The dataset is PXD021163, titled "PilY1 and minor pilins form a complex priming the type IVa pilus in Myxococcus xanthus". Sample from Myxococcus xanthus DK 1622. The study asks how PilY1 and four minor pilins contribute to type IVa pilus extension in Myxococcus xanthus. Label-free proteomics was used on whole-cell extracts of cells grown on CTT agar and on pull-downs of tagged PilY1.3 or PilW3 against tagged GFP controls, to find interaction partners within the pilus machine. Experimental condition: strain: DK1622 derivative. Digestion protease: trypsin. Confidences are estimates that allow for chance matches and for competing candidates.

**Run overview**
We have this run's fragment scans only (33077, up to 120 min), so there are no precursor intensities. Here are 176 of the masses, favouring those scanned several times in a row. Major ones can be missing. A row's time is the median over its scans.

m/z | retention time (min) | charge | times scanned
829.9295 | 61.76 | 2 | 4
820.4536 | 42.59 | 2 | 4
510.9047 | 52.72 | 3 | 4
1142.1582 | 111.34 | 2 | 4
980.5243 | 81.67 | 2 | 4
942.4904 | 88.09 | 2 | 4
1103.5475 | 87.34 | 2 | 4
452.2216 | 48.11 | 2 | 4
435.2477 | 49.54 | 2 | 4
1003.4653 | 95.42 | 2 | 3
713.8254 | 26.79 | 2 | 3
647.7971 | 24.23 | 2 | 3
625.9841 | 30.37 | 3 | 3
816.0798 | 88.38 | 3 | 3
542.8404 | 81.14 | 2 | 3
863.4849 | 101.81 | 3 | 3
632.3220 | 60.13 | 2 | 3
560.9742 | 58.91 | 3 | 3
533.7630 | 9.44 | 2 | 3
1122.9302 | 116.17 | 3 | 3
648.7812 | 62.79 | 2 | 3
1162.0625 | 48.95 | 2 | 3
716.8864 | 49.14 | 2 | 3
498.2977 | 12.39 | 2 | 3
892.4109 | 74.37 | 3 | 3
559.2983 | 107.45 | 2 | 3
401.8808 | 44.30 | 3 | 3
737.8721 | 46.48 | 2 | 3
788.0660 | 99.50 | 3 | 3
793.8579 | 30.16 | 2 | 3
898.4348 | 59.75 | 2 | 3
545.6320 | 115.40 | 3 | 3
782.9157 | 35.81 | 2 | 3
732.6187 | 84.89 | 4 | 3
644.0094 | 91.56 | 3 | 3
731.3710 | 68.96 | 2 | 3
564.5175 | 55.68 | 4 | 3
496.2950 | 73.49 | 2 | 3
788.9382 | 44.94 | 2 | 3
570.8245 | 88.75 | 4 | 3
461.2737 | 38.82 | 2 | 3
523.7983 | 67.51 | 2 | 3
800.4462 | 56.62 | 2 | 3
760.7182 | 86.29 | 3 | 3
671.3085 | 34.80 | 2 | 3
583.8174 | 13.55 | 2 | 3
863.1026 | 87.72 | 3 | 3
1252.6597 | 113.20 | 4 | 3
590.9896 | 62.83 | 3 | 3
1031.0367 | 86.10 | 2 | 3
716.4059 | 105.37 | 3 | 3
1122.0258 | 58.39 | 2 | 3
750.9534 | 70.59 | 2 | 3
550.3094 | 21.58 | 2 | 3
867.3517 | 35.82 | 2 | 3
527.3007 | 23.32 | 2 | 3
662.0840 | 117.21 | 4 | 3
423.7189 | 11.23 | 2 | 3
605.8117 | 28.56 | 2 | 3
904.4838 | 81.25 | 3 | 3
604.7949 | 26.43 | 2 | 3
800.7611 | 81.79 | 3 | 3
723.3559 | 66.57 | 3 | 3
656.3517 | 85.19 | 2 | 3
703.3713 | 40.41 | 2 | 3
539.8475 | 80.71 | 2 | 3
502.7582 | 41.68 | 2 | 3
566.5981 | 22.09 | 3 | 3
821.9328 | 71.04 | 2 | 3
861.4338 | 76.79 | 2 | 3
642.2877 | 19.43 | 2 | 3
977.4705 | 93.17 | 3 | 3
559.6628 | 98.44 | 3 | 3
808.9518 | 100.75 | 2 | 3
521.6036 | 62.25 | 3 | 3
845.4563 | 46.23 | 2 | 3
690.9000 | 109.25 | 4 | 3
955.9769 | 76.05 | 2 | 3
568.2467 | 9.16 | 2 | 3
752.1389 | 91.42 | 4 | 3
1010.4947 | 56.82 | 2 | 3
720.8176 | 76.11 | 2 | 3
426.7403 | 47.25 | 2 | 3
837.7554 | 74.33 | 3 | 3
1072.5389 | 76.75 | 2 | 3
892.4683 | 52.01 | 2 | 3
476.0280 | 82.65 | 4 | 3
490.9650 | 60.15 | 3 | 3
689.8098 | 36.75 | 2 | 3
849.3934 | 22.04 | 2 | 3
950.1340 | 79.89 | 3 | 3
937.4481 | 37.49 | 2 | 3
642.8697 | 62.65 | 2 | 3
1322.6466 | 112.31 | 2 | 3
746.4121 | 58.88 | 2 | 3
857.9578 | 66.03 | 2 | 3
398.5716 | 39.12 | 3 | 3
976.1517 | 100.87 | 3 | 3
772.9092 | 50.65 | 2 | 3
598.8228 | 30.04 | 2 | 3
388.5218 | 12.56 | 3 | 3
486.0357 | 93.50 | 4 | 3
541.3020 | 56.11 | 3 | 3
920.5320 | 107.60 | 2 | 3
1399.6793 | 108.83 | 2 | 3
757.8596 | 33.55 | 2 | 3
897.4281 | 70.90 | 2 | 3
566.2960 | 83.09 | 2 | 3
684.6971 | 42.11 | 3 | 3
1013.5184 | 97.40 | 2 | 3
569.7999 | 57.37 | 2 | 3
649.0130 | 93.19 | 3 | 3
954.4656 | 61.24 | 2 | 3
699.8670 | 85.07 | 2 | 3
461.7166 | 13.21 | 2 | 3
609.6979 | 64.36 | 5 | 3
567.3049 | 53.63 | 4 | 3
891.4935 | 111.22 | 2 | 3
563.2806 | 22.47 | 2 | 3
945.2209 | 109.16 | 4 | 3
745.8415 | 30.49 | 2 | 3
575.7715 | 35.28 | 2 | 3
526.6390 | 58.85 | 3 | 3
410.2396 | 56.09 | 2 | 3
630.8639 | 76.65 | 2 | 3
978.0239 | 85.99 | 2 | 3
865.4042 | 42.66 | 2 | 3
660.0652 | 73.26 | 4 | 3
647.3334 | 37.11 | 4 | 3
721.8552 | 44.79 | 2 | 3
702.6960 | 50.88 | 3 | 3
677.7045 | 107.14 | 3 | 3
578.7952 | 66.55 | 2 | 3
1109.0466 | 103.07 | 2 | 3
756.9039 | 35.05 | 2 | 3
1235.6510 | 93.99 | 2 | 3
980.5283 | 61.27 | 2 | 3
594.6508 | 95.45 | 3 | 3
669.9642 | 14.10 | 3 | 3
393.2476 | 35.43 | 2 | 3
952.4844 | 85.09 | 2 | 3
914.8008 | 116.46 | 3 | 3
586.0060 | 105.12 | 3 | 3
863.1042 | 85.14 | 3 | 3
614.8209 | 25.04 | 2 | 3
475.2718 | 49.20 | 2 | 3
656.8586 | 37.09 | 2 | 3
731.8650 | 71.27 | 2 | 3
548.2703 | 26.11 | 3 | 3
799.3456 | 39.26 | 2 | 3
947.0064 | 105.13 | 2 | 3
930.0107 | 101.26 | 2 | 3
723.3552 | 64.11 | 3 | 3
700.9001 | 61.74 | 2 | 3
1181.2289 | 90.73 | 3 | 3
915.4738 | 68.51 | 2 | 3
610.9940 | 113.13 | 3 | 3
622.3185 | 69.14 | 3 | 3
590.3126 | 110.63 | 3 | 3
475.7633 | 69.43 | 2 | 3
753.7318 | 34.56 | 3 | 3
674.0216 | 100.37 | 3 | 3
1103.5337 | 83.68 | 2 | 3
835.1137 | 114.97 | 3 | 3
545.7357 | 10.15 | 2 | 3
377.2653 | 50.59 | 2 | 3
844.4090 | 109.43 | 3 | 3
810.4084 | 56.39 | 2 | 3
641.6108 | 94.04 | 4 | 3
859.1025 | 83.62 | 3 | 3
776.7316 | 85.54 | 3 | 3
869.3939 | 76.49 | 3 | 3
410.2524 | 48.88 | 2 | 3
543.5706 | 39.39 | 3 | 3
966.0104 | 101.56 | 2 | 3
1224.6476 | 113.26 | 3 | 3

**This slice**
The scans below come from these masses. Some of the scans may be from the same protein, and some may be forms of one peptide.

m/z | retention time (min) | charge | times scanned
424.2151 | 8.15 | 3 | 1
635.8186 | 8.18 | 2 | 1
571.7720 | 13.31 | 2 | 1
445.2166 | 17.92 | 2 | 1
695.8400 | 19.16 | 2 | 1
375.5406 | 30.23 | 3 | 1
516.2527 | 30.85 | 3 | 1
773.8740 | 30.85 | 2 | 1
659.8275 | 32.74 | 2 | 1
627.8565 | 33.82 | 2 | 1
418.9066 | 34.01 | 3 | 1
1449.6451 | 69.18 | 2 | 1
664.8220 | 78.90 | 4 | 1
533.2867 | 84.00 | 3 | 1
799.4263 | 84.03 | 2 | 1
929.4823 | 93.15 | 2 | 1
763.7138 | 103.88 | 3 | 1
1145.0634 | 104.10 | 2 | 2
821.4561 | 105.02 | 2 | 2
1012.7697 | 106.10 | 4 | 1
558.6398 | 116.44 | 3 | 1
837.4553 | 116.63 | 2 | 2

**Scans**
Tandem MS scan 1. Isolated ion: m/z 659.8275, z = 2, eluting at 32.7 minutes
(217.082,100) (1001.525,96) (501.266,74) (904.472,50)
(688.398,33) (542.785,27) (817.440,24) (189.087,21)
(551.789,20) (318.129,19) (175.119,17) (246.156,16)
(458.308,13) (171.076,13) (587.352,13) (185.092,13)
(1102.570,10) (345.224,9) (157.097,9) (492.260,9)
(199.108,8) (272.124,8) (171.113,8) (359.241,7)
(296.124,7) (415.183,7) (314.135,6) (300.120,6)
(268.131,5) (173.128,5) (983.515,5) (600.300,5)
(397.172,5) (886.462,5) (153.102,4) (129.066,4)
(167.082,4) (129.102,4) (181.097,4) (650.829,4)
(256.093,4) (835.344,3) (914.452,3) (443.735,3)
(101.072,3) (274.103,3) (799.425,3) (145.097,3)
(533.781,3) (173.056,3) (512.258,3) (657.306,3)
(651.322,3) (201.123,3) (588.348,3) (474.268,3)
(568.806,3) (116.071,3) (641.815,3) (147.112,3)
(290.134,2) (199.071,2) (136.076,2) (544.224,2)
Annotation: 175.119 [y1] | 246.156 [y2] | 345.224 [y3] | 458.308 [y4] | 587.352 [y5] | 688.398 [y6] | 817.440 [y7] | 904.472 [y8] | 1001.525 [y9] | 501.266 [y9^2] | 1102.570 [y10] | 551.789 [y10^2] | 217.082 [b2] | 318.129 [b3] | 415.183 [b4] | 799.425 [y7-H2O] | 886.462 [y8-H2O] | 443.735 [y8-H2O^2] | 983.515 [y9-H2O] | 492.260 [y9-H2O^2] | 542.785 [y10-H2O^2] | 600.300 [y11-H2O^2] | 199.071 [b2-H2O] | 300.120 [b3-H2O] | 397.172 [b4-H2O] | 189.087 [a2] | 290.134 [a3] | 157.097 [internal-PS-CO] | 167.082 [internal-PS-H2O] | 171.113 [internal-VA] | 181.097 [internal-TP-H2O] | 185.092 [internal-PS] | 199.108 [internal-TP] | 296.124 [internal-DTP-H2O] | 314.135 [internal-DTP] | 544.224 [internal-PSETE] | 657.306 [internal-PSETEL]
Possible peptides:
* TDTPSETELVAR | very high, 99%
Source protein: HAD superfamily (Subfamily IG) hydrolase, 5'-nucleotidase (MXAN_7091, Q1CWL9)

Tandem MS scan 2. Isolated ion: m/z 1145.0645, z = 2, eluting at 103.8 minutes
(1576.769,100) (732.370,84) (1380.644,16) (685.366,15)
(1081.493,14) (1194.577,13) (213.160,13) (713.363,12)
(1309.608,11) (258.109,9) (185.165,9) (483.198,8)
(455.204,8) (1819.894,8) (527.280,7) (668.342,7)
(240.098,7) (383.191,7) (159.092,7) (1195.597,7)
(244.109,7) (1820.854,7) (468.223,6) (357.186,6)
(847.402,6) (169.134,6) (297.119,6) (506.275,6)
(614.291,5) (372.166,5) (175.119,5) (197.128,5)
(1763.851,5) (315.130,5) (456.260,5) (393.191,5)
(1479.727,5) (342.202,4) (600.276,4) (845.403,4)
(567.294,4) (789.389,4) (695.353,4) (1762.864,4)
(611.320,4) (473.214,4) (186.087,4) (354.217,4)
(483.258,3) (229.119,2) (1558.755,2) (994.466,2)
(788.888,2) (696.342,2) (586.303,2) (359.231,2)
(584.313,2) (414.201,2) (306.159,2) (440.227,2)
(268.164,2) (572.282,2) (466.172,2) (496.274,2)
Annotation: 175.119 [y1] | 306.159 [y2] | 393.191 [y3] | 506.275 [y4] | 732.370 [y6] | 847.402 [y7] | 994.466 [y8] | 1081.493 [y9] | 1194.577 [y10] | 1309.608 [y11] | 1380.644 [y12] | 1479.727 [y13] | 1576.769 [y14] | 788.888 [y14^2] | 213.160 [b2] | 342.202 [b3] | 527.280 [b5] | 713.363 [b6] | 1558.755 [y14-H2O] | 695.353 [b6-H2O] | 696.342 [b6-NH3] | 185.165 [a2] | 685.366 [a6] | 169.134 [internal-PV-CO] | 186.087 [internal-QG] | 197.128 [internal-PV] | 229.119 [internal-VE] | 240.098 [internal-EQ-H2O] | 244.109 [internal-GW] | 258.109 [internal-EQ] | 268.164 [internal-PVA] | 297.119 [internal-EQG-H2O] | 315.130 [internal-EQG] | 372.166 [internal-QGW] | 383.191 [internal-PVAD] | 414.201 [internal-VEQG] | 440.227 [internal-GWPV] | 496.274 [internal-PVADL] | 159.092 [imm. W] | 789.389 [y14^2 iso1]
Possible peptides:
* LVEQGWPVADLSFDPELSMR | very high, 99%
Source protein: HAD superfamily (Subfamily IG) hydrolase, 5'-nucleotidase (MXAN_7091, Q1CWL9)

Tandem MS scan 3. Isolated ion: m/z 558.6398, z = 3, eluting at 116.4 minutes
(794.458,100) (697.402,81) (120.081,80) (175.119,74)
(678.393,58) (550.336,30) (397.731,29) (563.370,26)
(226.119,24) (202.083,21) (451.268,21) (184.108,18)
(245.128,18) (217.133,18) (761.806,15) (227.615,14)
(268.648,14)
Annotation: 175.119 [y1] | 451.268 [y3] | 550.336 [y4] | 697.402 [y5] | 794.458 [y6] | 397.731 [y6^2] | 202.083 [internal-SN] | 217.133 [internal-PF-CO] | 245.128 [internal-PF] | 120.081 [imm. F]
Possible peptides:
* VSNFLFATPFVYLR | high, 90%
Source protein: HAD superfamily (Subfamily IG) hydrolase, 5'-nucleotidase (MXAN_7091, Q1CWL9)

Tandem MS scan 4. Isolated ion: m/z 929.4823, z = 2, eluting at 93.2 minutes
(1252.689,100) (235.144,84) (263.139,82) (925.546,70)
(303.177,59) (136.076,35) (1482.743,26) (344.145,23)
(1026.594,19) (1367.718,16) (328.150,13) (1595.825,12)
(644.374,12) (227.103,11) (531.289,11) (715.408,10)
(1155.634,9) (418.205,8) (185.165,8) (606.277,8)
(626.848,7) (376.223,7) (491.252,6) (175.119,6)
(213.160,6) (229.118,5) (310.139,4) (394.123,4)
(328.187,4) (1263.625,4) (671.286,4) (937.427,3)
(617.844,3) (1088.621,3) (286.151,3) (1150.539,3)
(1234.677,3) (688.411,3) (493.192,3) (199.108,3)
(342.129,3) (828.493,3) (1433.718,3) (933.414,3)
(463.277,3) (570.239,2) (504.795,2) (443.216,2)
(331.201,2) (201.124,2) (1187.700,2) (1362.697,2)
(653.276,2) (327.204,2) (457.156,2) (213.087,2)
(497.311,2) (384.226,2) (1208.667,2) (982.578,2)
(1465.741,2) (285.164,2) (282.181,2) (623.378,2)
Annotation: 175.119 [y1] | 303.177 [y2] | 418.205 [y3] | 531.289 [y4] | 644.374 [y5] | 715.408 [y6] | 828.493 [y7] | 925.546 [y8] | 463.277 [y8^2] | 1026.594 [y9] | 1155.634 [y10] | 1252.689 [y11] | 626.848 [y11^2] | 1367.718 [y12] | 1482.743 [y13] | 1595.825 [y14] | 263.139 [b2] | 376.223 [b3] | 491.252 [b4] | 606.277 [b5] | 933.414 [b8] | 286.151 [y2-NH3] | 504.795 [y9-H2O^2] | 1234.677 [y11-H2O] | 617.844 [y11-H2O^2] | 235.144 [a2] | 199.108 [internal-TP] | 201.124 [internal-ID-CO] | 213.087 [internal-DP] | 227.103 [internal-PE] | 229.118 [internal-ID] | 282.181 [internal-PLA] | 310.139 [internal-PET-H2O] | 328.150 [internal-PET] | 328.187 [internal-VID] | 342.129 [internal-DPE] | 344.145 [internal-IDD] | 443.216 [internal-VIDD] | 457.156 [internal-DDPE] | 623.378 [internal-PLALLD] | 136.076 [imm. Y]
Possible peptides:
* YVIDDPETPLALLDQR | very high, 99%
Source protein: HAD superfamily (Subfamily IG) hydrolase, 5'-nucleotidase (MXAN_7091, Q1CWL9)
Likely also present: LVGGVAVINVGAATETEMK, 2+, precursor 930.00. Ions: 213.160 [b2] | 327.204 [b4] | 497.311 [b6] | 937.427 [y9] | 1150.539 [y11] | 1263.625 [y12] | 1362.697 [y13]

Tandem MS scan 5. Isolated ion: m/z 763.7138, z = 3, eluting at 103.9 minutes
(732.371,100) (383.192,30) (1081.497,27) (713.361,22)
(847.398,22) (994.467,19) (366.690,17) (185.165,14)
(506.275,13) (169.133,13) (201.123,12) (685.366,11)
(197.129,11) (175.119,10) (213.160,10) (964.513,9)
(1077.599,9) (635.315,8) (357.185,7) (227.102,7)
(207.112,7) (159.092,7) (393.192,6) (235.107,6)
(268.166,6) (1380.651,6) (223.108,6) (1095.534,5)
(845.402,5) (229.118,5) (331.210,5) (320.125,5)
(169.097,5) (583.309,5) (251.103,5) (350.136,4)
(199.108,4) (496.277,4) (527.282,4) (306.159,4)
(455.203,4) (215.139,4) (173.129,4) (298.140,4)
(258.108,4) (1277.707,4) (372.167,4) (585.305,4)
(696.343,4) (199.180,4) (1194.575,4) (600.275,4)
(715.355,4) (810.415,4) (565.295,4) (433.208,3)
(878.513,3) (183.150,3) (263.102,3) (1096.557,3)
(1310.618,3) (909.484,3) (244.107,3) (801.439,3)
The same neutral mass as scan 2, at another charge and at about the same time. The peaks in common include that scan's y3, y4, y6, y7, y8, y9, y10 and y12.
Annotation: 175.119 [y1] | 306.159 [y2] | 393.192 [y3] | 506.275 [y4] | 635.315 [y5] | 732.371 [y6] | 366.690 [y6^2] | 847.398 [y7] | 994.467 [y8] | 1081.497 [y9] | 1194.575 [y10] | 1380.651 [y12] | 213.160 [b2] | 527.282 [b5] | 713.361 [b6] | 810.415 [b7] | 909.484 [b8] | 185.165 [a2] | 685.366 [a6] | 169.133 [internal-PV-CO] | 173.129 [internal-LS-CO] | 197.129 [internal-PV] | 199.108 [internal-PE-CO] | 201.123 [internal-LS] | 207.112 [internal-SF-CO] | 227.102 [internal-PE] | 229.118 [internal-VE] | 235.107 [internal-SF] | 244.107 [internal-GW] | 258.108 [internal-EQ] | 263.102 [internal-FD] | 268.166 [internal-PVA] | 350.136 [internal-SFD] | 372.167 [internal-QGW] | 383.192 [internal-PVAD] | 496.277 [internal-PVADL] | 583.309 [internal-PVADLS] | 159.092 [imm. W]
Possible peptides:
* LVEQGWPVADLSFDPELSMR | very high, 99%
Source protein: HAD superfamily (Subfamily IG) hydrolase, 5'-nucleotidase (MXAN_7091, Q1CWL9)

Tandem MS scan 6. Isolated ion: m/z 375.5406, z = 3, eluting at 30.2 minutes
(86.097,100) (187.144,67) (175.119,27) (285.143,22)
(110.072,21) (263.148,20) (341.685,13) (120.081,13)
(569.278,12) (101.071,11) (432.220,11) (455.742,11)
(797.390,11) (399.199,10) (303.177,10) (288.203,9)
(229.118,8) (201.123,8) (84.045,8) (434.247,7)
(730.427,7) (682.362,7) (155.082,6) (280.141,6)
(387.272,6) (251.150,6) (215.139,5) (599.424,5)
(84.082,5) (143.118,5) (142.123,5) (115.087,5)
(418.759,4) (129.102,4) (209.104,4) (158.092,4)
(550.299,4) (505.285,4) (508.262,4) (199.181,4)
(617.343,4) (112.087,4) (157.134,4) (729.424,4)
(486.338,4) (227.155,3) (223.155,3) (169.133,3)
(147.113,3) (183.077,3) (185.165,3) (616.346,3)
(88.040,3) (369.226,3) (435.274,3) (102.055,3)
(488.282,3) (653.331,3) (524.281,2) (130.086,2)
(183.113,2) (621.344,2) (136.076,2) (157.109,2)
Annotation: 175.119 [y1] | 303.177 [y2] | 432.220 [y3] | 569.278 [y4] | 285.143 [y4^2] | 682.362 [y5] | 341.685 [y5^2] | 797.390 [y6] | 399.199 [y6^2] | 455.742 [y7^2] | 215.139 [b2] | 157.109 [y1-H2O] | 158.092 [y1-NH3] | 187.144 [a2] | 201.123 [internal-ID-CO] | 223.155 [internal-LH-CO] | 229.118 [internal-ID] | 251.150 [internal-LH] | 84.045 [imm. E-H2O] | 86.097 [imm. L/I] | 88.040 [imm. D] | 101.071 [imm. Q] | 102.055 [imm. E] | 110.072 [imm. H] | 112.087 [imm. R-NH3]
Possible peptides:
* TIIDLHEQR | very high, 99%
Source protein: HAD superfamily (Subfamily IG) hydrolase, 5'-nucleotidase (MXAN_7091, Q1CWL9)

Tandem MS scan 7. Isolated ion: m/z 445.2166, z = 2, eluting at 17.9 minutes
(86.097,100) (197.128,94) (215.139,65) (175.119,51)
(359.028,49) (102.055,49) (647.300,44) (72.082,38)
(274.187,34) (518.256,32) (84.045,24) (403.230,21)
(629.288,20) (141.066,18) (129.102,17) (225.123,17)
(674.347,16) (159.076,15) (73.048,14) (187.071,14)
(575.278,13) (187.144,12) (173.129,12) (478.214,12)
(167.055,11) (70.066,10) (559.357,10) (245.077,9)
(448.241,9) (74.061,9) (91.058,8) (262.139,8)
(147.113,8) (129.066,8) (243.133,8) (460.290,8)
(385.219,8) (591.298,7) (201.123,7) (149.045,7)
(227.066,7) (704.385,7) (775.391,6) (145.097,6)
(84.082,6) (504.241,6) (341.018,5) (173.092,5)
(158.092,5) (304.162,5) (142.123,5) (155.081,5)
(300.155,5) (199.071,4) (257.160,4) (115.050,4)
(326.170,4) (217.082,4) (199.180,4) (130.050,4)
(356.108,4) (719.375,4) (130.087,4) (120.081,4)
Annotation: 175.119 [y1] | 274.187 [y2] | 403.230 [y3] | 518.256 [y4] | 647.300 [y5] | 243.133 [b2] | 158.092 [y1-NH3] | 257.160 [y2-NH3] | 385.219 [y3-H2O] | 629.288 [y5-H2O] | 225.123 [b2-H2O] | 102.055 [a1] | 215.139 [a2] | 217.082 [internal-ED-CO] | 227.066 [internal-ED-H2O] | 245.077 [internal-ED] | 72.082 [imm. V] | 84.045 [imm. E-H2O] | 86.097 [imm. L/I]
Possible peptides:
* ELEDEVR | very high, 99%
Source protein: HAD superfamily (Subfamily IG) hydrolase, 5'-nucleotidase (MXAN_7091, Q1CWL9)
Likely also present: GELISEDK, 2+, precursor 445.73. Ions: 147.113 [y1] | 187.071 [b2] | 262.139 [y2] | 300.155 [b3] | 478.214 [y4] | 591.298 [y5] | 704.385 [y6]

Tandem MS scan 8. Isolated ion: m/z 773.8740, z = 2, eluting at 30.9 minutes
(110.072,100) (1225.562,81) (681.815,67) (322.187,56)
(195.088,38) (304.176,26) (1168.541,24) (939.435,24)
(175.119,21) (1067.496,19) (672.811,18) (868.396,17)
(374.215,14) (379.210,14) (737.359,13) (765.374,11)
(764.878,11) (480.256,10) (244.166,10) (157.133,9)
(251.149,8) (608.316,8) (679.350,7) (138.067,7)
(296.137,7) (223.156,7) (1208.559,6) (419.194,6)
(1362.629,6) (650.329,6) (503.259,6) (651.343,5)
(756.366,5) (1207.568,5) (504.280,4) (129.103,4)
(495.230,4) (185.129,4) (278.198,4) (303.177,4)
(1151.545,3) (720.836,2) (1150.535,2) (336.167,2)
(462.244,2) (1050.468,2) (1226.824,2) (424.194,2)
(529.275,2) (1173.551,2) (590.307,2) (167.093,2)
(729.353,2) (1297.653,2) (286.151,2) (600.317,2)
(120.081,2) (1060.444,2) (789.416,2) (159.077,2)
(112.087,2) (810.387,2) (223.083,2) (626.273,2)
Annotation: 175.119 [y1] | 303.177 [y2] | 374.215 [y3] | 503.259 [y4] | 650.329 [y5] | 737.359 [y6] | 868.396 [y7] | 939.435 [y8] | 1067.496 [y9] | 1168.541 [y10] | 1225.562 [y11] | 1362.629 [y12] | 681.815 [y12^2] | 185.129 [b2] | 322.187 [b3] | 379.210 [b4] | 480.256 [b5] | 608.316 [b6] | 679.350 [b7] | 810.387 [b8] | 286.151 [y2-NH3] | 1050.468 [y9-NH3] | 1150.535 [y10-H2O] | 672.811 [y12-H2O^2] | 729.353 [y13-H2O^2] | 304.176 [b3-H2O] | 462.244 [b5-H2O] | 590.307 [b6-H2O] | 157.133 [a2] | 764.878 [precursor-H2O^2] | 159.077 [internal-GT] | 167.093 [internal-HG-CO] | 195.088 [internal-HG] | 223.156 [internal-LH-CO] | 251.149 [internal-LH] | 296.137 [internal-HGT] | 424.194 [internal-HGTQ] | 110.072 [imm. H] | 112.087 [imm. R-NH3] | 120.081 [imm. F] | 765.374 [precursor-H2O^2 iso1] | 1151.545 [y10-H2O iso1]
Possible peptides:
* ALHGTQAMSFEAQR | very high, 99%
Source protein: HAD superfamily (Subfamily IG) hydrolase, 5'-nucleotidase (MXAN_7091, Q1CWL9)

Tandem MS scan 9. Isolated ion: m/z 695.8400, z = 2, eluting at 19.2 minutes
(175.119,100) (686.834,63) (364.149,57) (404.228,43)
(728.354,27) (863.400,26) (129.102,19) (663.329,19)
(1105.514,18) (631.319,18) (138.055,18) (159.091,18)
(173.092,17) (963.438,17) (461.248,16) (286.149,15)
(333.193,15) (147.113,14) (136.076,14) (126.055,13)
Annotation: 175.119 [y1] | 663.329 [y5] | 863.400 [y7] | 1105.514 [y9] | 631.319 [y10^2] | 286.149 [b2] | 728.354 [b6] | 686.834 [precursor-H2O^2]
Possible peptides:
* ERLEAESC[+57.0215]QIR | very high, 99%
Source protein: HAD superfamily (Subfamily IG) hydrolase, 5'-nucleotidase (MXAN_7091, Q1CWL9)

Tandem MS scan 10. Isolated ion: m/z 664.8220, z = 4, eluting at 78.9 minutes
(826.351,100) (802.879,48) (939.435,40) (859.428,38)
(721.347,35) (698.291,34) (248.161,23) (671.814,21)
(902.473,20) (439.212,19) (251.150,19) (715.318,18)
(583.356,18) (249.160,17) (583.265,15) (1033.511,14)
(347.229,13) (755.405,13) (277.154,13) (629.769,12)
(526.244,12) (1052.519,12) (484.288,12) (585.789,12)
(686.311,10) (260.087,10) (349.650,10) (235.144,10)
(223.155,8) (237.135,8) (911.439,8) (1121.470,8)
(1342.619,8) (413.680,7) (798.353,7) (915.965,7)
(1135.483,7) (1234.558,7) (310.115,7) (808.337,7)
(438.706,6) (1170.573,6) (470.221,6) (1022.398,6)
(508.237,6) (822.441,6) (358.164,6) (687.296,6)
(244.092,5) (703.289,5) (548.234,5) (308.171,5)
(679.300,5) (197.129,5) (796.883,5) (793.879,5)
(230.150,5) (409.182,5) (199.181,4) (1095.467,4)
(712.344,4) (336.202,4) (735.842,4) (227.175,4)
Annotation: 248.161 [y2] | 347.229 [y3] | 484.288 [y4] | 583.356 [y5] | 755.405 [y7] | 902.473 [y8] | 1033.511 [y9] | 1170.573 [y10] | 585.789 [y10^2] | 1342.619 [y12] | 671.814 [y12^2] | 721.347 [y13^2] | 802.879 [y14^2] | 859.428 [y15^2] | 915.965 [y16^2] | 251.150 [b2] | 308.171 [b3] | 439.212 [b4] | 526.244 [b5] | 583.265 [b6] | 698.291 [b7] | 349.650 [b7^2] | 826.351 [b8] | 413.680 [b8^2] | 939.435 [b9] | 470.221 [b9^2] | 1052.519 [b10] | 230.150 [y2-H2O] | 712.344 [y13-H2O^2] | 793.879 [y14-H2O^2] | 508.237 [b5-H2O] | 808.337 [b8-H2O] | 223.155 [a2] | 798.353 [a8] | 911.439 [a9] | 199.181 [internal-IL-CO] | 227.175 [internal-IL] | 237.135 [internal-VH] | 244.092 [internal-DQ] | 249.160 [internal-LY-CO] | 260.087 [internal-SGD] | 277.154 [internal-LY] | 310.115 [internal-GDH] | 336.202 [internal-VHV] | 409.182 [internal-VGDH]
Possible peptides:
* HLGMSGDQILYVGDHMFGDVHVTK | very high, 99%
Source protein: HAD superfamily (Subfamily IG) hydrolase, 5'-nucleotidase (MXAN_7091, Q1CWL9)

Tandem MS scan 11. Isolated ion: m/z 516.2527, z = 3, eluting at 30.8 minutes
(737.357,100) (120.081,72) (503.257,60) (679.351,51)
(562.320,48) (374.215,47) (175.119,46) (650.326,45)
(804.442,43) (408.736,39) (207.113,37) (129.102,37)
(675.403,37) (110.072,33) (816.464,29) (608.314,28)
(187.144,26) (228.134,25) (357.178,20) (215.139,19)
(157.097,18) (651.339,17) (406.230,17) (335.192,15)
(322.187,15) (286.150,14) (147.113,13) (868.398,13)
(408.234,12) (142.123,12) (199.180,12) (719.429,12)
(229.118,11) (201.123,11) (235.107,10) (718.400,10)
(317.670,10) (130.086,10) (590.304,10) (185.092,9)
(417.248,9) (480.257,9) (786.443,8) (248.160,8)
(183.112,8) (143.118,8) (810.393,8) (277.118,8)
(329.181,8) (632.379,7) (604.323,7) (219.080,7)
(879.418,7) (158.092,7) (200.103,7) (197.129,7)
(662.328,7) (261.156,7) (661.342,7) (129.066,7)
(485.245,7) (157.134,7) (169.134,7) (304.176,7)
Same neutral mass as scan 8, at another charge and at about the same time. The peaks in common include scan 8's b7, b8, y1, y3, y4, y5, y6 and y7.
Annotation: 175.119 [y1] | 374.215 [y3] | 503.257 [y4] | 650.326 [y5] | 737.357 [y6] | 868.398 [y7] | 322.187 [b3] | 480.257 [b5] | 608.314 [b6] | 679.351 [b7] | 810.393 [b8] | 158.092 [y1-NH3] | 286.150 [y2-NH3] | 485.245 [y4-H2O] | 304.176 [b3-H2O] | 590.304 [b6-H2O] | 661.342 [b7-H2O] | 662.328 [b7-NH3] | 879.418 [b9-H2O] | 157.134 [a2] | 200.103 [internal-QA] | 207.113 [internal-SF-CO] | 219.080 [internal-MS] | 235.107 [internal-SF] | 277.118 [internal-FE] | 110.072 [imm. H] | 120.081 [imm. F]
Possible peptides:
* ALHGTQAMSFEAQR | very high, 99%
Source protein: HAD superfamily (Subfamily IG) hydrolase, 5'-nucleotidase (MXAN_7091, Q1CWL9)

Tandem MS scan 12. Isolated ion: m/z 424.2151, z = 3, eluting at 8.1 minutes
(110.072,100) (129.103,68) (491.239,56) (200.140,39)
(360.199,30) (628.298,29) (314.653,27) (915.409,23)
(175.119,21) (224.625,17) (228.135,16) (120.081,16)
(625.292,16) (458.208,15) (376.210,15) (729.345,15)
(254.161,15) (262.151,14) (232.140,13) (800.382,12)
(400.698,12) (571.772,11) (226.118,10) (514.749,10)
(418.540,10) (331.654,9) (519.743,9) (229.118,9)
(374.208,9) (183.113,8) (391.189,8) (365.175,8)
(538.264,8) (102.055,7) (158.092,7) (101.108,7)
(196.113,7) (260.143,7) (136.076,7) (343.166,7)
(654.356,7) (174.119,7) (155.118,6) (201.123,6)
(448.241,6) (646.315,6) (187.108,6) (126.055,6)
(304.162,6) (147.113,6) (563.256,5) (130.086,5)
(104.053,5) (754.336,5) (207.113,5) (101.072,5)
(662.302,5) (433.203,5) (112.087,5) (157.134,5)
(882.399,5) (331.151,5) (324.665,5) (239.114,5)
Annotation: 175.119 [y1] | 232.140 [y2] | 360.199 [y3] | 491.239 [y4] | 628.298 [y5] | 314.653 [y5^2] | 729.345 [y6] | 365.175 [y6^2] | 800.382 [y7] | 400.698 [y7^2] | 915.409 [y8] | 458.208 [y8^2] | 514.749 [y9^2] | 571.772 [y10^2] | 158.092 [y1-NH3] | 563.256 [y10-NH3^2] | 226.118 [b2-NH3] | 101.108 [a1] | 418.540 [precursor-NH3^3] | 200.140 [internal-NL-CO] | 201.123 [internal-LD-CO] | 228.135 [internal-NL] | 229.118 [internal-LD] | 239.114 [internal-TH] | 101.072 [imm. Q] | 104.053 [imm. M] | 110.072 [imm. H] | 112.087 [imm. R-NH3]
Possible peptides:
* KNLDATHMQGR | very high, 99%
Source protein: HAD superfamily (Subfamily IG) hydrolase, 5'-nucleotidase (MXAN_7091, Q1CWL9)

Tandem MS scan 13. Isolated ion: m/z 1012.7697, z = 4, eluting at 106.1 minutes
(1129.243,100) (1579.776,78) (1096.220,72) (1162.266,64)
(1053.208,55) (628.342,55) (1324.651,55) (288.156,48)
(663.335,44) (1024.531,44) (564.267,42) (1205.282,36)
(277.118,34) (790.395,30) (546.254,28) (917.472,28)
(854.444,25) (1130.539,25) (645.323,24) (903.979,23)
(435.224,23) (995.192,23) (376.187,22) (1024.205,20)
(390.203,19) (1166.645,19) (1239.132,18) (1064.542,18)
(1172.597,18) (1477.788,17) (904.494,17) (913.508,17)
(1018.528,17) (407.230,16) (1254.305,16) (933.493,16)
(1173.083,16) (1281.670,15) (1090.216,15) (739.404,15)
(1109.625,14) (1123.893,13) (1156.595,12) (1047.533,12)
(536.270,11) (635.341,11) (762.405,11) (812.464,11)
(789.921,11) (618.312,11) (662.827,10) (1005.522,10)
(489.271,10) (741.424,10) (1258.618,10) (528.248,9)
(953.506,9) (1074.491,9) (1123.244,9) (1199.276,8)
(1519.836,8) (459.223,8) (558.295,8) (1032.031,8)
Annotation: 917.472 [y9] | 1064.542 [y10] | 1324.651 [y12] | 662.827 [y12^2] | 1579.776 [y15] | 790.395 [y15^2] | 854.444 [y16^2] | 1172.597 [y22^2] | 995.192 [y28^3] | 1024.205 [y29^3] | 1053.208 [y30^3] | 1096.220 [y31^3] | 1129.243 [y32^3] | 1162.266 [y33^3] | 1205.282 [y34^3] | 1254.305 [y35^3] | 288.156 [b3] | 435.224 [b4] | 564.267 [b5] | 663.335 [b6] | 762.405 [b7] | 546.254 [b5-H2O] | 645.323 [b6-H2O] | 407.230 [a4] | 536.270 [a5] | 635.341 [a6] | 277.118 [internal-FE] | 376.187 [internal-FEV] | 390.203 [internal-LFE] | 489.271 [internal-LFEV] | 1024.531 [y29^3 iso1]
Possible peptides:
* SSLFEVVESSGEALLRPHTGPFKPGTPYFGGSAVELER | high, 90%
Source protein: HAD superfamily (Subfamily IG) hydrolase, 5'-nucleotidase (MXAN_7091, Q1CWL9)
Likely also present: LQPGMDADFVALSVDPVDGPVTALPGAEVR, 3+, precursor 1012.85. Ions: 628.342 [y6] | 741.424 [y7] | 812.464 [y8] | 913.508 [y9] | 1074.491 [b10] | 1109.625 [y11] | 1258.618 [b12]

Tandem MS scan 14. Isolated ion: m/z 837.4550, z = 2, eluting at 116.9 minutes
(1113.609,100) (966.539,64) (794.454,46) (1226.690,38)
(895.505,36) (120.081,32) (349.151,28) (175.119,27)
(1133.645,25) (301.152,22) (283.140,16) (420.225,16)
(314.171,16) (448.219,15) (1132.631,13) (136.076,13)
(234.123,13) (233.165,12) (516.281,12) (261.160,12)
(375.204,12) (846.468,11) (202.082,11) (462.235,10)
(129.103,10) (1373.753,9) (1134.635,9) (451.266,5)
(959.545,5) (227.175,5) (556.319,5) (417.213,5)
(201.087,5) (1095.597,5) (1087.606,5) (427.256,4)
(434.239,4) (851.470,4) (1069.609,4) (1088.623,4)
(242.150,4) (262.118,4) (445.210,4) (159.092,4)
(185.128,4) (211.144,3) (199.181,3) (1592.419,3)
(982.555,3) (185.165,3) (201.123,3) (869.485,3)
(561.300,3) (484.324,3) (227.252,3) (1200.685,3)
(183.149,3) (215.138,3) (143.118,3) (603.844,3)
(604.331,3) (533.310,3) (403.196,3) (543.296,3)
The same neutral mass as scan 3, at another charge and at about the same time. Shared peaks include that scan's y1, y3 and y6.
Annotation: 175.119 [y1] | 451.266 [y3] | 794.454 [y6] | 895.505 [y7] | 966.539 [y8] | 1113.609 [y9] | 1226.690 [y10] | 1373.753 [y11] | 301.152 [b3] | 448.219 [b4] | 561.300 [b5] | 434.239 [y3-NH3] | 533.310 [y4-NH3] | 1095.597 [y9-H2O] | 283.140 [b3-H2O] | 543.296 [b5-H2O] | 420.225 [a4] | 202.082 [internal-SN] | 233.165 [internal-FL-CO] | 234.123 [internal-NF-CO] | 261.160 [internal-FL] | 262.118 [internal-NF] | 349.151 [internal-SNF] | 375.204 [internal-NFL] | 417.213 [internal-FATP] | 462.235 [internal-SNFL] | 120.081 [imm. F] | 136.076 [imm. Y]
Possible peptides:
* VSNFLFATPFVYLR | very high, 99%
Source protein: HAD superfamily (Subfamily IG) hydrolase, 5'-nucleotidase (MXAN_7091, Q1CWL9)

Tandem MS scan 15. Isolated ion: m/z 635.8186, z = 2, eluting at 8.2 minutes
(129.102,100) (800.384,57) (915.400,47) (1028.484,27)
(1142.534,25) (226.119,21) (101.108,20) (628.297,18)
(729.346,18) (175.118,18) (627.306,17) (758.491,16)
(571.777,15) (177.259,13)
Same neutral mass as scan 12, in a different charge state and at about the same time. Shared peaks include that scan's y1, y5, y6, y7, y8 and y10^2.
Annotation: 175.118 [y1] | 628.297 [y5] | 729.346 [y6] | 800.384 [y7] | 915.400 [y8] | 1028.484 [y9] | 1142.534 [y10] | 571.777 [y10^2] | 226.119 [b2-NH3] | 101.108 [a1] | 627.306 [precursor-NH3^2]
Possible peptides:
* KNLDATHMQGR | very high, 99%
Source protein: HAD superfamily (Subfamily IG) hydrolase, 5'-nucleotidase (MXAN_7091, Q1CWL9)

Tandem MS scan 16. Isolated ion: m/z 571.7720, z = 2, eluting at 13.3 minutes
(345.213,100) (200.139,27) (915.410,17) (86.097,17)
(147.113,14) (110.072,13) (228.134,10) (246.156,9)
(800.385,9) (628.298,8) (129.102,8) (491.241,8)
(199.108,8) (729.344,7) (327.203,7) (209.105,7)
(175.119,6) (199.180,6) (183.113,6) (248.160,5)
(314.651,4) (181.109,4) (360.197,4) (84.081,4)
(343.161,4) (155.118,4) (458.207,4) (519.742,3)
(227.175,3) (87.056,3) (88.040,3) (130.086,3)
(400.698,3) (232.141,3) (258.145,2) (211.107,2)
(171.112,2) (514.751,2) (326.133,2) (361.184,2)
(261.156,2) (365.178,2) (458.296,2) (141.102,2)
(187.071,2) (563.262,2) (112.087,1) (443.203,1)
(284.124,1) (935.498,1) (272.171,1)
Relative to scan 15, this peptide measures about 128.09 Da lighter. Recurring here: that scan's y1, y5, y6, y7 and y8.
Annotation: 175.119 [y1] | 232.141 [y2] | 360.197 [y3] | 491.241 [y4] | 628.298 [y5] | 314.651 [y5^2] | 729.344 [y6] | 365.178 [y6^2] | 800.385 [y7] | 400.698 [y7^2] | 915.410 [y8] | 458.207 [y8^2] | 514.751 [y9^2] | 228.134 [b2] | 343.161 [b3] | 211.107 [b2-NH3] | 326.133 [b3-NH3] | 87.056 [a1] | 200.139 [a2] | 563.262 [precursor-NH3^2] | 187.071 [internal-DA] | 86.097 [imm. L/I] | 88.040 [imm. D] | 110.072 [imm. H] | 112.087 [imm. R-NH3]
Possible peptides:
* NLDATHMQGR | very high, 99%
Source protein: HAD superfamily (Subfamily IG) hydrolase, 5'-nucleotidase (MXAN_7091, Q1CWL9)

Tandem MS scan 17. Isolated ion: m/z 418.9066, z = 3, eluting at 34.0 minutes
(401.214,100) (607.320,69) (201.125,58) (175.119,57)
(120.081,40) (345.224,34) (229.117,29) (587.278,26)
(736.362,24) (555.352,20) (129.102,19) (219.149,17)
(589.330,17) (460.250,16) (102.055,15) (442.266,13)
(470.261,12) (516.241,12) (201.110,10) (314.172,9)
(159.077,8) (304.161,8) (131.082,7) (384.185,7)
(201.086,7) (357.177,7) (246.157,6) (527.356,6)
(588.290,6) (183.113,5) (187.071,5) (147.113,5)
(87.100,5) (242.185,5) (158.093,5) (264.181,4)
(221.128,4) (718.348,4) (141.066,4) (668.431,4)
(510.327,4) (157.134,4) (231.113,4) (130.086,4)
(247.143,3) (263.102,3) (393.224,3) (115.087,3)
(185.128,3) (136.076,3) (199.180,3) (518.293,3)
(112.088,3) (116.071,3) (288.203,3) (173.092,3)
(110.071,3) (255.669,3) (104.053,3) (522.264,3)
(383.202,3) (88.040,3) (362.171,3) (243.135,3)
Annotation: 175.119 [y1] | 304.161 [y2] | 401.214 [y3] | 201.110 [y3^2] | 516.241 [y4] | 587.278 [y5] | 242.185 [b2] | 442.266 [b4] | 555.352 [b5] | 668.431 [b6] | 158.093 [y1-NH3] | 383.202 [y3-H2O] | 384.185 [y3-NH3] | 527.356 [a5] | 314.172 [internal-AEI] | 88.040 [imm. D] | 102.055 [imm. E] | 112.088 [imm. R-NH3]
Possible peptides:
* LKAEIIADPER | very high, 99%
Source protein: HAD superfamily (Subfamily IG) hydrolase, 5'-nucleotidase (MXAN_7091, Q1CWL9)
Likely also present: VEFDVAR, 2+, precursor 418.22. Ions: 229.117 [b2] | 246.157 [y2] | 345.224 [y3] | 460.250 [y4] | 607.320 [y5] | 736.362 [y6]

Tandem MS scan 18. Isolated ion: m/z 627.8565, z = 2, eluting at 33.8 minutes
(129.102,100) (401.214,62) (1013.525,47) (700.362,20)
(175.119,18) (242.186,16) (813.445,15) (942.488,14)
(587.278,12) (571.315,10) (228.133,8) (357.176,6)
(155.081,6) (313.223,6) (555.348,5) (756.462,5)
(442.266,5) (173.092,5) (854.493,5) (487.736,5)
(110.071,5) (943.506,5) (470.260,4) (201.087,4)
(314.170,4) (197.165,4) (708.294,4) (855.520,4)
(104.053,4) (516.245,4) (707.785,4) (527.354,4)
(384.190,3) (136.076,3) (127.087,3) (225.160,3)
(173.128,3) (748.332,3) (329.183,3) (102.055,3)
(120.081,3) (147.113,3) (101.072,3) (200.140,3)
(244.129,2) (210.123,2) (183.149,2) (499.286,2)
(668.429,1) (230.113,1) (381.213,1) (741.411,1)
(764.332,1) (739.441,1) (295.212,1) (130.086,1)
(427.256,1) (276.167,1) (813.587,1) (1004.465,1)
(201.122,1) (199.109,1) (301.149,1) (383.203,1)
The same neutral mass as scan 17, at another charge and at about the same time. Recurring here: scan 17's b2, b4, b5, b6, y1, y3, y4 and y5.
Annotation: 175.119 [y1] | 401.214 [y3] | 516.245 [y4] | 587.278 [y5] | 700.362 [y6] | 813.445 [y7] | 942.488 [y8] | 1013.525 [y9] | 571.315 [y10^2] | 242.186 [b2] | 313.223 [b3] | 442.266 [b4] | 555.348 [b5] | 668.429 [b6] | 854.493 [b8] | 383.203 [y3-H2O] | 384.190 [y3-NH3] | 225.160 [b2-NH3] | 295.212 [b3-H2O] | 527.354 [a5] | 173.092 [internal-AE-CO] | 200.140 [internal-KA] | 201.087 [internal-AE] | 314.170 [internal-AEI] | 329.183 [internal-KAE] | 427.256 [internal-AEII] | 102.055 [imm. E]
Possible peptides:
* LKAEIIADPER | very high, 99%
Source protein: HAD superfamily (Subfamily IG) hydrolase, 5'-nucleotidase (MXAN_7091, Q1CWL9)

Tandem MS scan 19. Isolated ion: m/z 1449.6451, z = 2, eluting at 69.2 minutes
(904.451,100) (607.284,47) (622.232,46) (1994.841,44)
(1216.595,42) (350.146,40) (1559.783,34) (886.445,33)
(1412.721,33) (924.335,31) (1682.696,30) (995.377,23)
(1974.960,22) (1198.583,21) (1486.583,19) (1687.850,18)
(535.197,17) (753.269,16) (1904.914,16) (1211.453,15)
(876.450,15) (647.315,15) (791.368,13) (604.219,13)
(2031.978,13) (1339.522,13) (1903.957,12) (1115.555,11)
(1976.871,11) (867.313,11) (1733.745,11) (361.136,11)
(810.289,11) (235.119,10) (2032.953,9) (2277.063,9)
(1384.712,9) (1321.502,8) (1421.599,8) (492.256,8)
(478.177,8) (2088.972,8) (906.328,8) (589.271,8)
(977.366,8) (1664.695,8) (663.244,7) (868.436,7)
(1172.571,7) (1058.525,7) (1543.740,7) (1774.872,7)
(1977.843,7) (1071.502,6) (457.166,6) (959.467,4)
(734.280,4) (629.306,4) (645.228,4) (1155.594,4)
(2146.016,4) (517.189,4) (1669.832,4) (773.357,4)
Annotation: 478.177 [y5] | 535.197 [y6] | 622.232 [y7] | 753.269 [y8] | 810.289 [y9] | 867.313 [y10] | 924.335 [y11] | 995.377 [y12] | 1211.453 [y14] | 1339.522 [y16] | 1486.583 [y17] | 1682.696 [y19] | 1994.841 [y23] | 492.256 [b5] | 607.284 [b6] | 791.368 [b8] | 904.451 [b9] | 1058.525 [b11] | 1115.555 [b12] | 1216.595 [b13] | 1412.721 [b15] | 1559.783 [b16] | 1687.850 [b18] | 1774.872 [b19] | 1974.960 [b21] | 2031.978 [b22] | 2146.016 [b24] | 2277.063 [b25] | 517.189 [y6-H2O] | 604.219 [y7-H2O] | 906.328 [y11-H2O] | 977.366 [y12-H2O] | 1321.502 [y16-H2O] | 1664.695 [y19-H2O] | 589.271 [b6-H2O] | 773.357 [b8-H2O] | 886.445 [b9-H2O] | 1198.583 [b13-H2O] | 1669.832 [b18-H2O] | 235.119 [internal-PH] | 350.146 [internal-PHD] | 361.136 [internal-SGTD] | 647.315 [internal-PHDPSL]
Possible peptides:
* GSLPHDPSLPGGTPVFGASEAGGGMSGTDGGE | very high, 99%
Source protein: HAD superfamily (Subfamily IG) hydrolase, 5'-nucleotidase (MXAN_7091, Q1CWL9)

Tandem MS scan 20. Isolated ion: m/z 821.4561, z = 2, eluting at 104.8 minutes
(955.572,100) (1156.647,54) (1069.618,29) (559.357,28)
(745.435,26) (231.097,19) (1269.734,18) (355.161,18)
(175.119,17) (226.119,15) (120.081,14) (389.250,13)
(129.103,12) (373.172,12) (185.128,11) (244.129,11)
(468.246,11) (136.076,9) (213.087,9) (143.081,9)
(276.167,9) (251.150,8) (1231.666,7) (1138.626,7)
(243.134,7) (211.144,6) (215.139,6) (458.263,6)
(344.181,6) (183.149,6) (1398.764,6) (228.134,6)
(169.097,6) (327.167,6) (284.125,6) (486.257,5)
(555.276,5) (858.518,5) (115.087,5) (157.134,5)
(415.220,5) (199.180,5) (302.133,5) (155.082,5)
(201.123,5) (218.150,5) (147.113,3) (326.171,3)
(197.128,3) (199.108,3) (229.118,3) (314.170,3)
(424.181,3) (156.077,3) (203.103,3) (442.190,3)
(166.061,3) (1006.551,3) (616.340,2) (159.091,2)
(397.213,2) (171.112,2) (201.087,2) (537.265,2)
Annotation: 175.119 [y1] | 276.167 [y2] | 389.250 [y3] | 559.357 [y5] | 745.435 [y6] | 858.518 [y7] | 955.572 [y8] | 1069.618 [y9] | 1156.647 [y10] | 1269.734 [y11] | 1398.764 [y12] | 143.081 [b2] | 244.129 [b3] | 373.172 [b4] | 486.257 [b5] | 1138.626 [y10-H2O] | 226.119 [b3-H2O] | 355.161 [b4-H2O] | 468.246 [b5-H2O] | 555.276 [b6-H2O] | 115.087 [a2] | 458.263 [a5] | 171.112 [internal-GL] | 183.149 [internal-PI-CO] | 197.128 [internal-LT-H2O] | 201.123 [internal-LS] | 203.103 [internal-TE-CO] | 211.144 [internal-PI] | 213.087 [internal-TE-H2O] | 215.139 [internal-LT] | 231.097 [internal-TE] | 243.134 [internal-EL] | 284.125 [internal-ATE-H2O] | 302.133 [internal-ATE] | 326.171 [internal-TEL-H2O] | 344.181 [internal-TEL] | 415.220 [internal-ATEL] | 159.091 [imm. W]
Possible peptides:
* AATELSNPIWGLLTR | high, 90%
Source protein: HAD superfamily (Subfamily IG) hydrolase, 5'-nucleotidase (MXAN_7091, Q1CWL9)

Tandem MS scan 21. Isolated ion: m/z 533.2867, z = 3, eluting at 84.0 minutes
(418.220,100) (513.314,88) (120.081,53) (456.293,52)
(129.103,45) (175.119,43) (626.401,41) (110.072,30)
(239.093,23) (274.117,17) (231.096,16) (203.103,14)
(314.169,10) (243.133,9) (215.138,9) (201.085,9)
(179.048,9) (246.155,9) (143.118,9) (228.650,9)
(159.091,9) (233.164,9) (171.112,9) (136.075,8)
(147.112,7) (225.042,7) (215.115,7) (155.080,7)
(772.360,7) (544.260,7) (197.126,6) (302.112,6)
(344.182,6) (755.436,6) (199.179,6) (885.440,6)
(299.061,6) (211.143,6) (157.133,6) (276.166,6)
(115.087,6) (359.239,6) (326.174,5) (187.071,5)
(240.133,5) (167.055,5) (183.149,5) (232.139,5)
Annotation: 175.119 [y1] | 246.155 [y2] | 359.239 [y3] | 456.293 [y4] | 228.650 [y4^2] | 513.314 [y5] | 626.401 [y6] | 755.436 [y7] | 231.096 [b2] | 344.182 [b3] | 544.260 [b5] | 772.360 [b7] | 326.174 [b3-H2O] | 203.103 [a2] | 314.169 [internal-LEA]
Possible peptides:
* TELEALDAELGPLAR | very high, 99%
Source protein: HAD superfamily (Subfamily IG) hydrolase, 5'-nucleotidase (MXAN_7091, Q1CWL9)

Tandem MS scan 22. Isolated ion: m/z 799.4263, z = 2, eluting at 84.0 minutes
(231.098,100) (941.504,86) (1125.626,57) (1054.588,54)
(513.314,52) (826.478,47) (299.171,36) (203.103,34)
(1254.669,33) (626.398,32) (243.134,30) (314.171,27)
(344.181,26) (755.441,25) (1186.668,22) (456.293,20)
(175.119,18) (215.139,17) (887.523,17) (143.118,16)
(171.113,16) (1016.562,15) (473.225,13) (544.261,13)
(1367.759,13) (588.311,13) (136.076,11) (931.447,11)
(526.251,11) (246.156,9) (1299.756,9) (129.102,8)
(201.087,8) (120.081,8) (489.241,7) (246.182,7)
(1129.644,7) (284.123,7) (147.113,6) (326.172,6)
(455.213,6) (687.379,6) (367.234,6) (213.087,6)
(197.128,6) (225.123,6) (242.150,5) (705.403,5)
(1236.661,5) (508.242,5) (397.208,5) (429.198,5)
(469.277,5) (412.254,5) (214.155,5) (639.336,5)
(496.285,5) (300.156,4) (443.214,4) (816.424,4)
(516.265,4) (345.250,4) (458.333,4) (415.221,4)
The same neutral mass as scan 21, in a different charge state and at about the same time. Shared peaks include scan 21's b3, b5, y1, y2, y4, y5, y6 and y7.
Annotation: 175.119 [y1] | 246.156 [y2] | 456.293 [y4] | 513.314 [y5] | 626.398 [y6] | 755.441 [y7] | 826.478 [y8] | 941.504 [y9] | 1054.588 [y10] | 1125.626 [y11] | 1254.669 [y12] | 1367.759 [y13] | 231.098 [b2] | 344.181 [b3] | 473.225 [b4] | 544.261 [b5] | 496.285 [y5-NH3] | 1236.661 [y12-H2O] | 213.087 [b2-H2O] | 326.172 [b3-H2O] | 455.213 [b4-H2O] | 526.251 [b5-H2O] | 639.336 [b6-H2O] | 203.103 [a2] | 516.265 [a5] | 143.118 [internal-LG-CO] | 171.113 [internal-LG] | 201.087 [internal-EA] | 215.139 [internal-EL-CO] | 225.123 [internal-EL-H2O] | 243.134 [internal-EL] | 300.156 [internal-ALD] | 314.171 [internal-LEA] | 397.208 [internal-ELGP] | 429.198 [internal-EALD] | 443.214 [internal-ELEA]
Possible peptides:
* TELEALDAELGPLAR | very high, 99%
Source protein: HAD superfamily (Subfamily IG) hydrolase, 5'-nucleotidase (MXAN_7091, Q1CWL9)

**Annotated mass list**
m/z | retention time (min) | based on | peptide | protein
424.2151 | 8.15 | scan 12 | KNLDATHMQGR | HAD superfamily (Subfamily IG) hydrolase, 5'-nucleotidase (Q1CWL9)
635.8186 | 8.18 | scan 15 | KNLDATHMQGR | HAD superfamily (Subfamily IG) hydrolase, 5'-nucleotidase (Q1CWL9)
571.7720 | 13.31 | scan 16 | NLDATHMQGR | HAD superfamily (Subfamily IG) hydrolase, 5'-nucleotidase (Q1CWL9)
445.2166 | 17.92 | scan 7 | ELEDEVR | HAD superfamily (Subfamily IG) hydrolase, 5'-nucleotidase (Q1CWL9)
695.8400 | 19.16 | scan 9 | ERLEAESC[+57.0215]QIR | HAD superfamily (Subfamily IG) hydrolase, 5'-nucleotidase (Q1CWL9)
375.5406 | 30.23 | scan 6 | TIIDLHEQR | HAD superfamily (Subfamily IG) hydrolase, 5'-nucleotidase (Q1CWL9)
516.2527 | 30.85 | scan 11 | ALHGTQAMSFEAQR | HAD superfamily (Subfamily IG) hydrolase, 5'-nucleotidase (Q1CWL9)
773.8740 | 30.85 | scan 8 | ALHGTQAMSFEAQR | HAD superfamily (Subfamily IG) hydrolase, 5'-nucleotidase (Q1CWL9)
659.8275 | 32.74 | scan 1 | TDTPSETELVAR | HAD superfamily (Subfamily IG) hydrolase, 5'-nucleotidase (Q1CWL9)
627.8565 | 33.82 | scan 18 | LKAEIIADPER | HAD superfamily (Subfamily IG) hydrolase, 5'-nucleotidase (Q1CWL9)
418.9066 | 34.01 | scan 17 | LKAEIIADPER | HAD superfamily (Subfamily IG) hydrolase, 5'-nucleotidase (Q1CWL9)
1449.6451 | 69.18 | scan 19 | GSLPHDPSLPGGTPVFGASEAGGGMSGTDGGE | HAD superfamily (Subfamily IG) hydrolase, 5'-nucleotidase (Q1CWL9)
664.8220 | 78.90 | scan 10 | HLGMSGDQILYVGDHMFGDVHVTK | HAD superfamily (Subfamily IG) hydrolase, 5'-nucleotidase (Q1CWL9)
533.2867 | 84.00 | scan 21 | TELEALDAELGPLAR | HAD superfamily (Subfamily IG) hydrolase, 5'-nucleotidase (Q1CWL9)
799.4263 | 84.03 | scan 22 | TELEALDAELGPLAR | HAD superfamily (Subfamily IG) hydrolase, 5'-nucleotidase (Q1CWL9)
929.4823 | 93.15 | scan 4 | YVIDDPETPLALLDQR | HAD superfamily (Subfamily IG) hydrolase, 5'-nucleotidase (Q1CWL9)
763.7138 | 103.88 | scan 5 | LVEQGWPVADLSFDPELSMR | HAD superfamily (Subfamily IG) hydrolase, 5'-nucleotidase (Q1CWL9)
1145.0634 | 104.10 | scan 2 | LVEQGWPVADLSFDPELSMR | HAD superfamily (Subfamily IG) hydrolase, 5'-nucleotidase (Q1CWL9)
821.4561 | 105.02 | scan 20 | AATELSNPIWGLLTR | HAD superfamily (Subfamily IG) hydrolase, 5'-nucleotidase (Q1CWL9)
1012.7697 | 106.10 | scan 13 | SSLFEVVESSGEALLRPHTGPFKPGTPYFGGSAVELER | HAD superfamily (Subfamily IG) hydrolase, 5'-nucleotidase (Q1CWL9)
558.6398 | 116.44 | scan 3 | VSNFLFATPFVYLR | HAD superfamily (Subfamily IG) hydrolase, 5'-nucleotidase (Q1CWL9)
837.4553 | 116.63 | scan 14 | VSNFLFATPFVYLR | HAD superfamily (Subfamily IG) hydrolase, 5'-nucleotidase (Q1CWL9)

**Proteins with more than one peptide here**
- Scans 1, 2, 3, 4, 5, 6, 7, 8, 9, 10, 11, 12, 13, 14, 15, 16, 17, 18, 19, 20, 21 and 22: 16 peptides of HAD superfamily (Subfamily IG) hydrolase, 5'-nucleotidase (MXAN_7091, Q1CWL9). These scans cover residues 56-75, 98-111, 117-125, 168-205, 261-322, 335-341, 361-371, 385-396, 402-431, 454-467 and 471-502 of its 502 residues.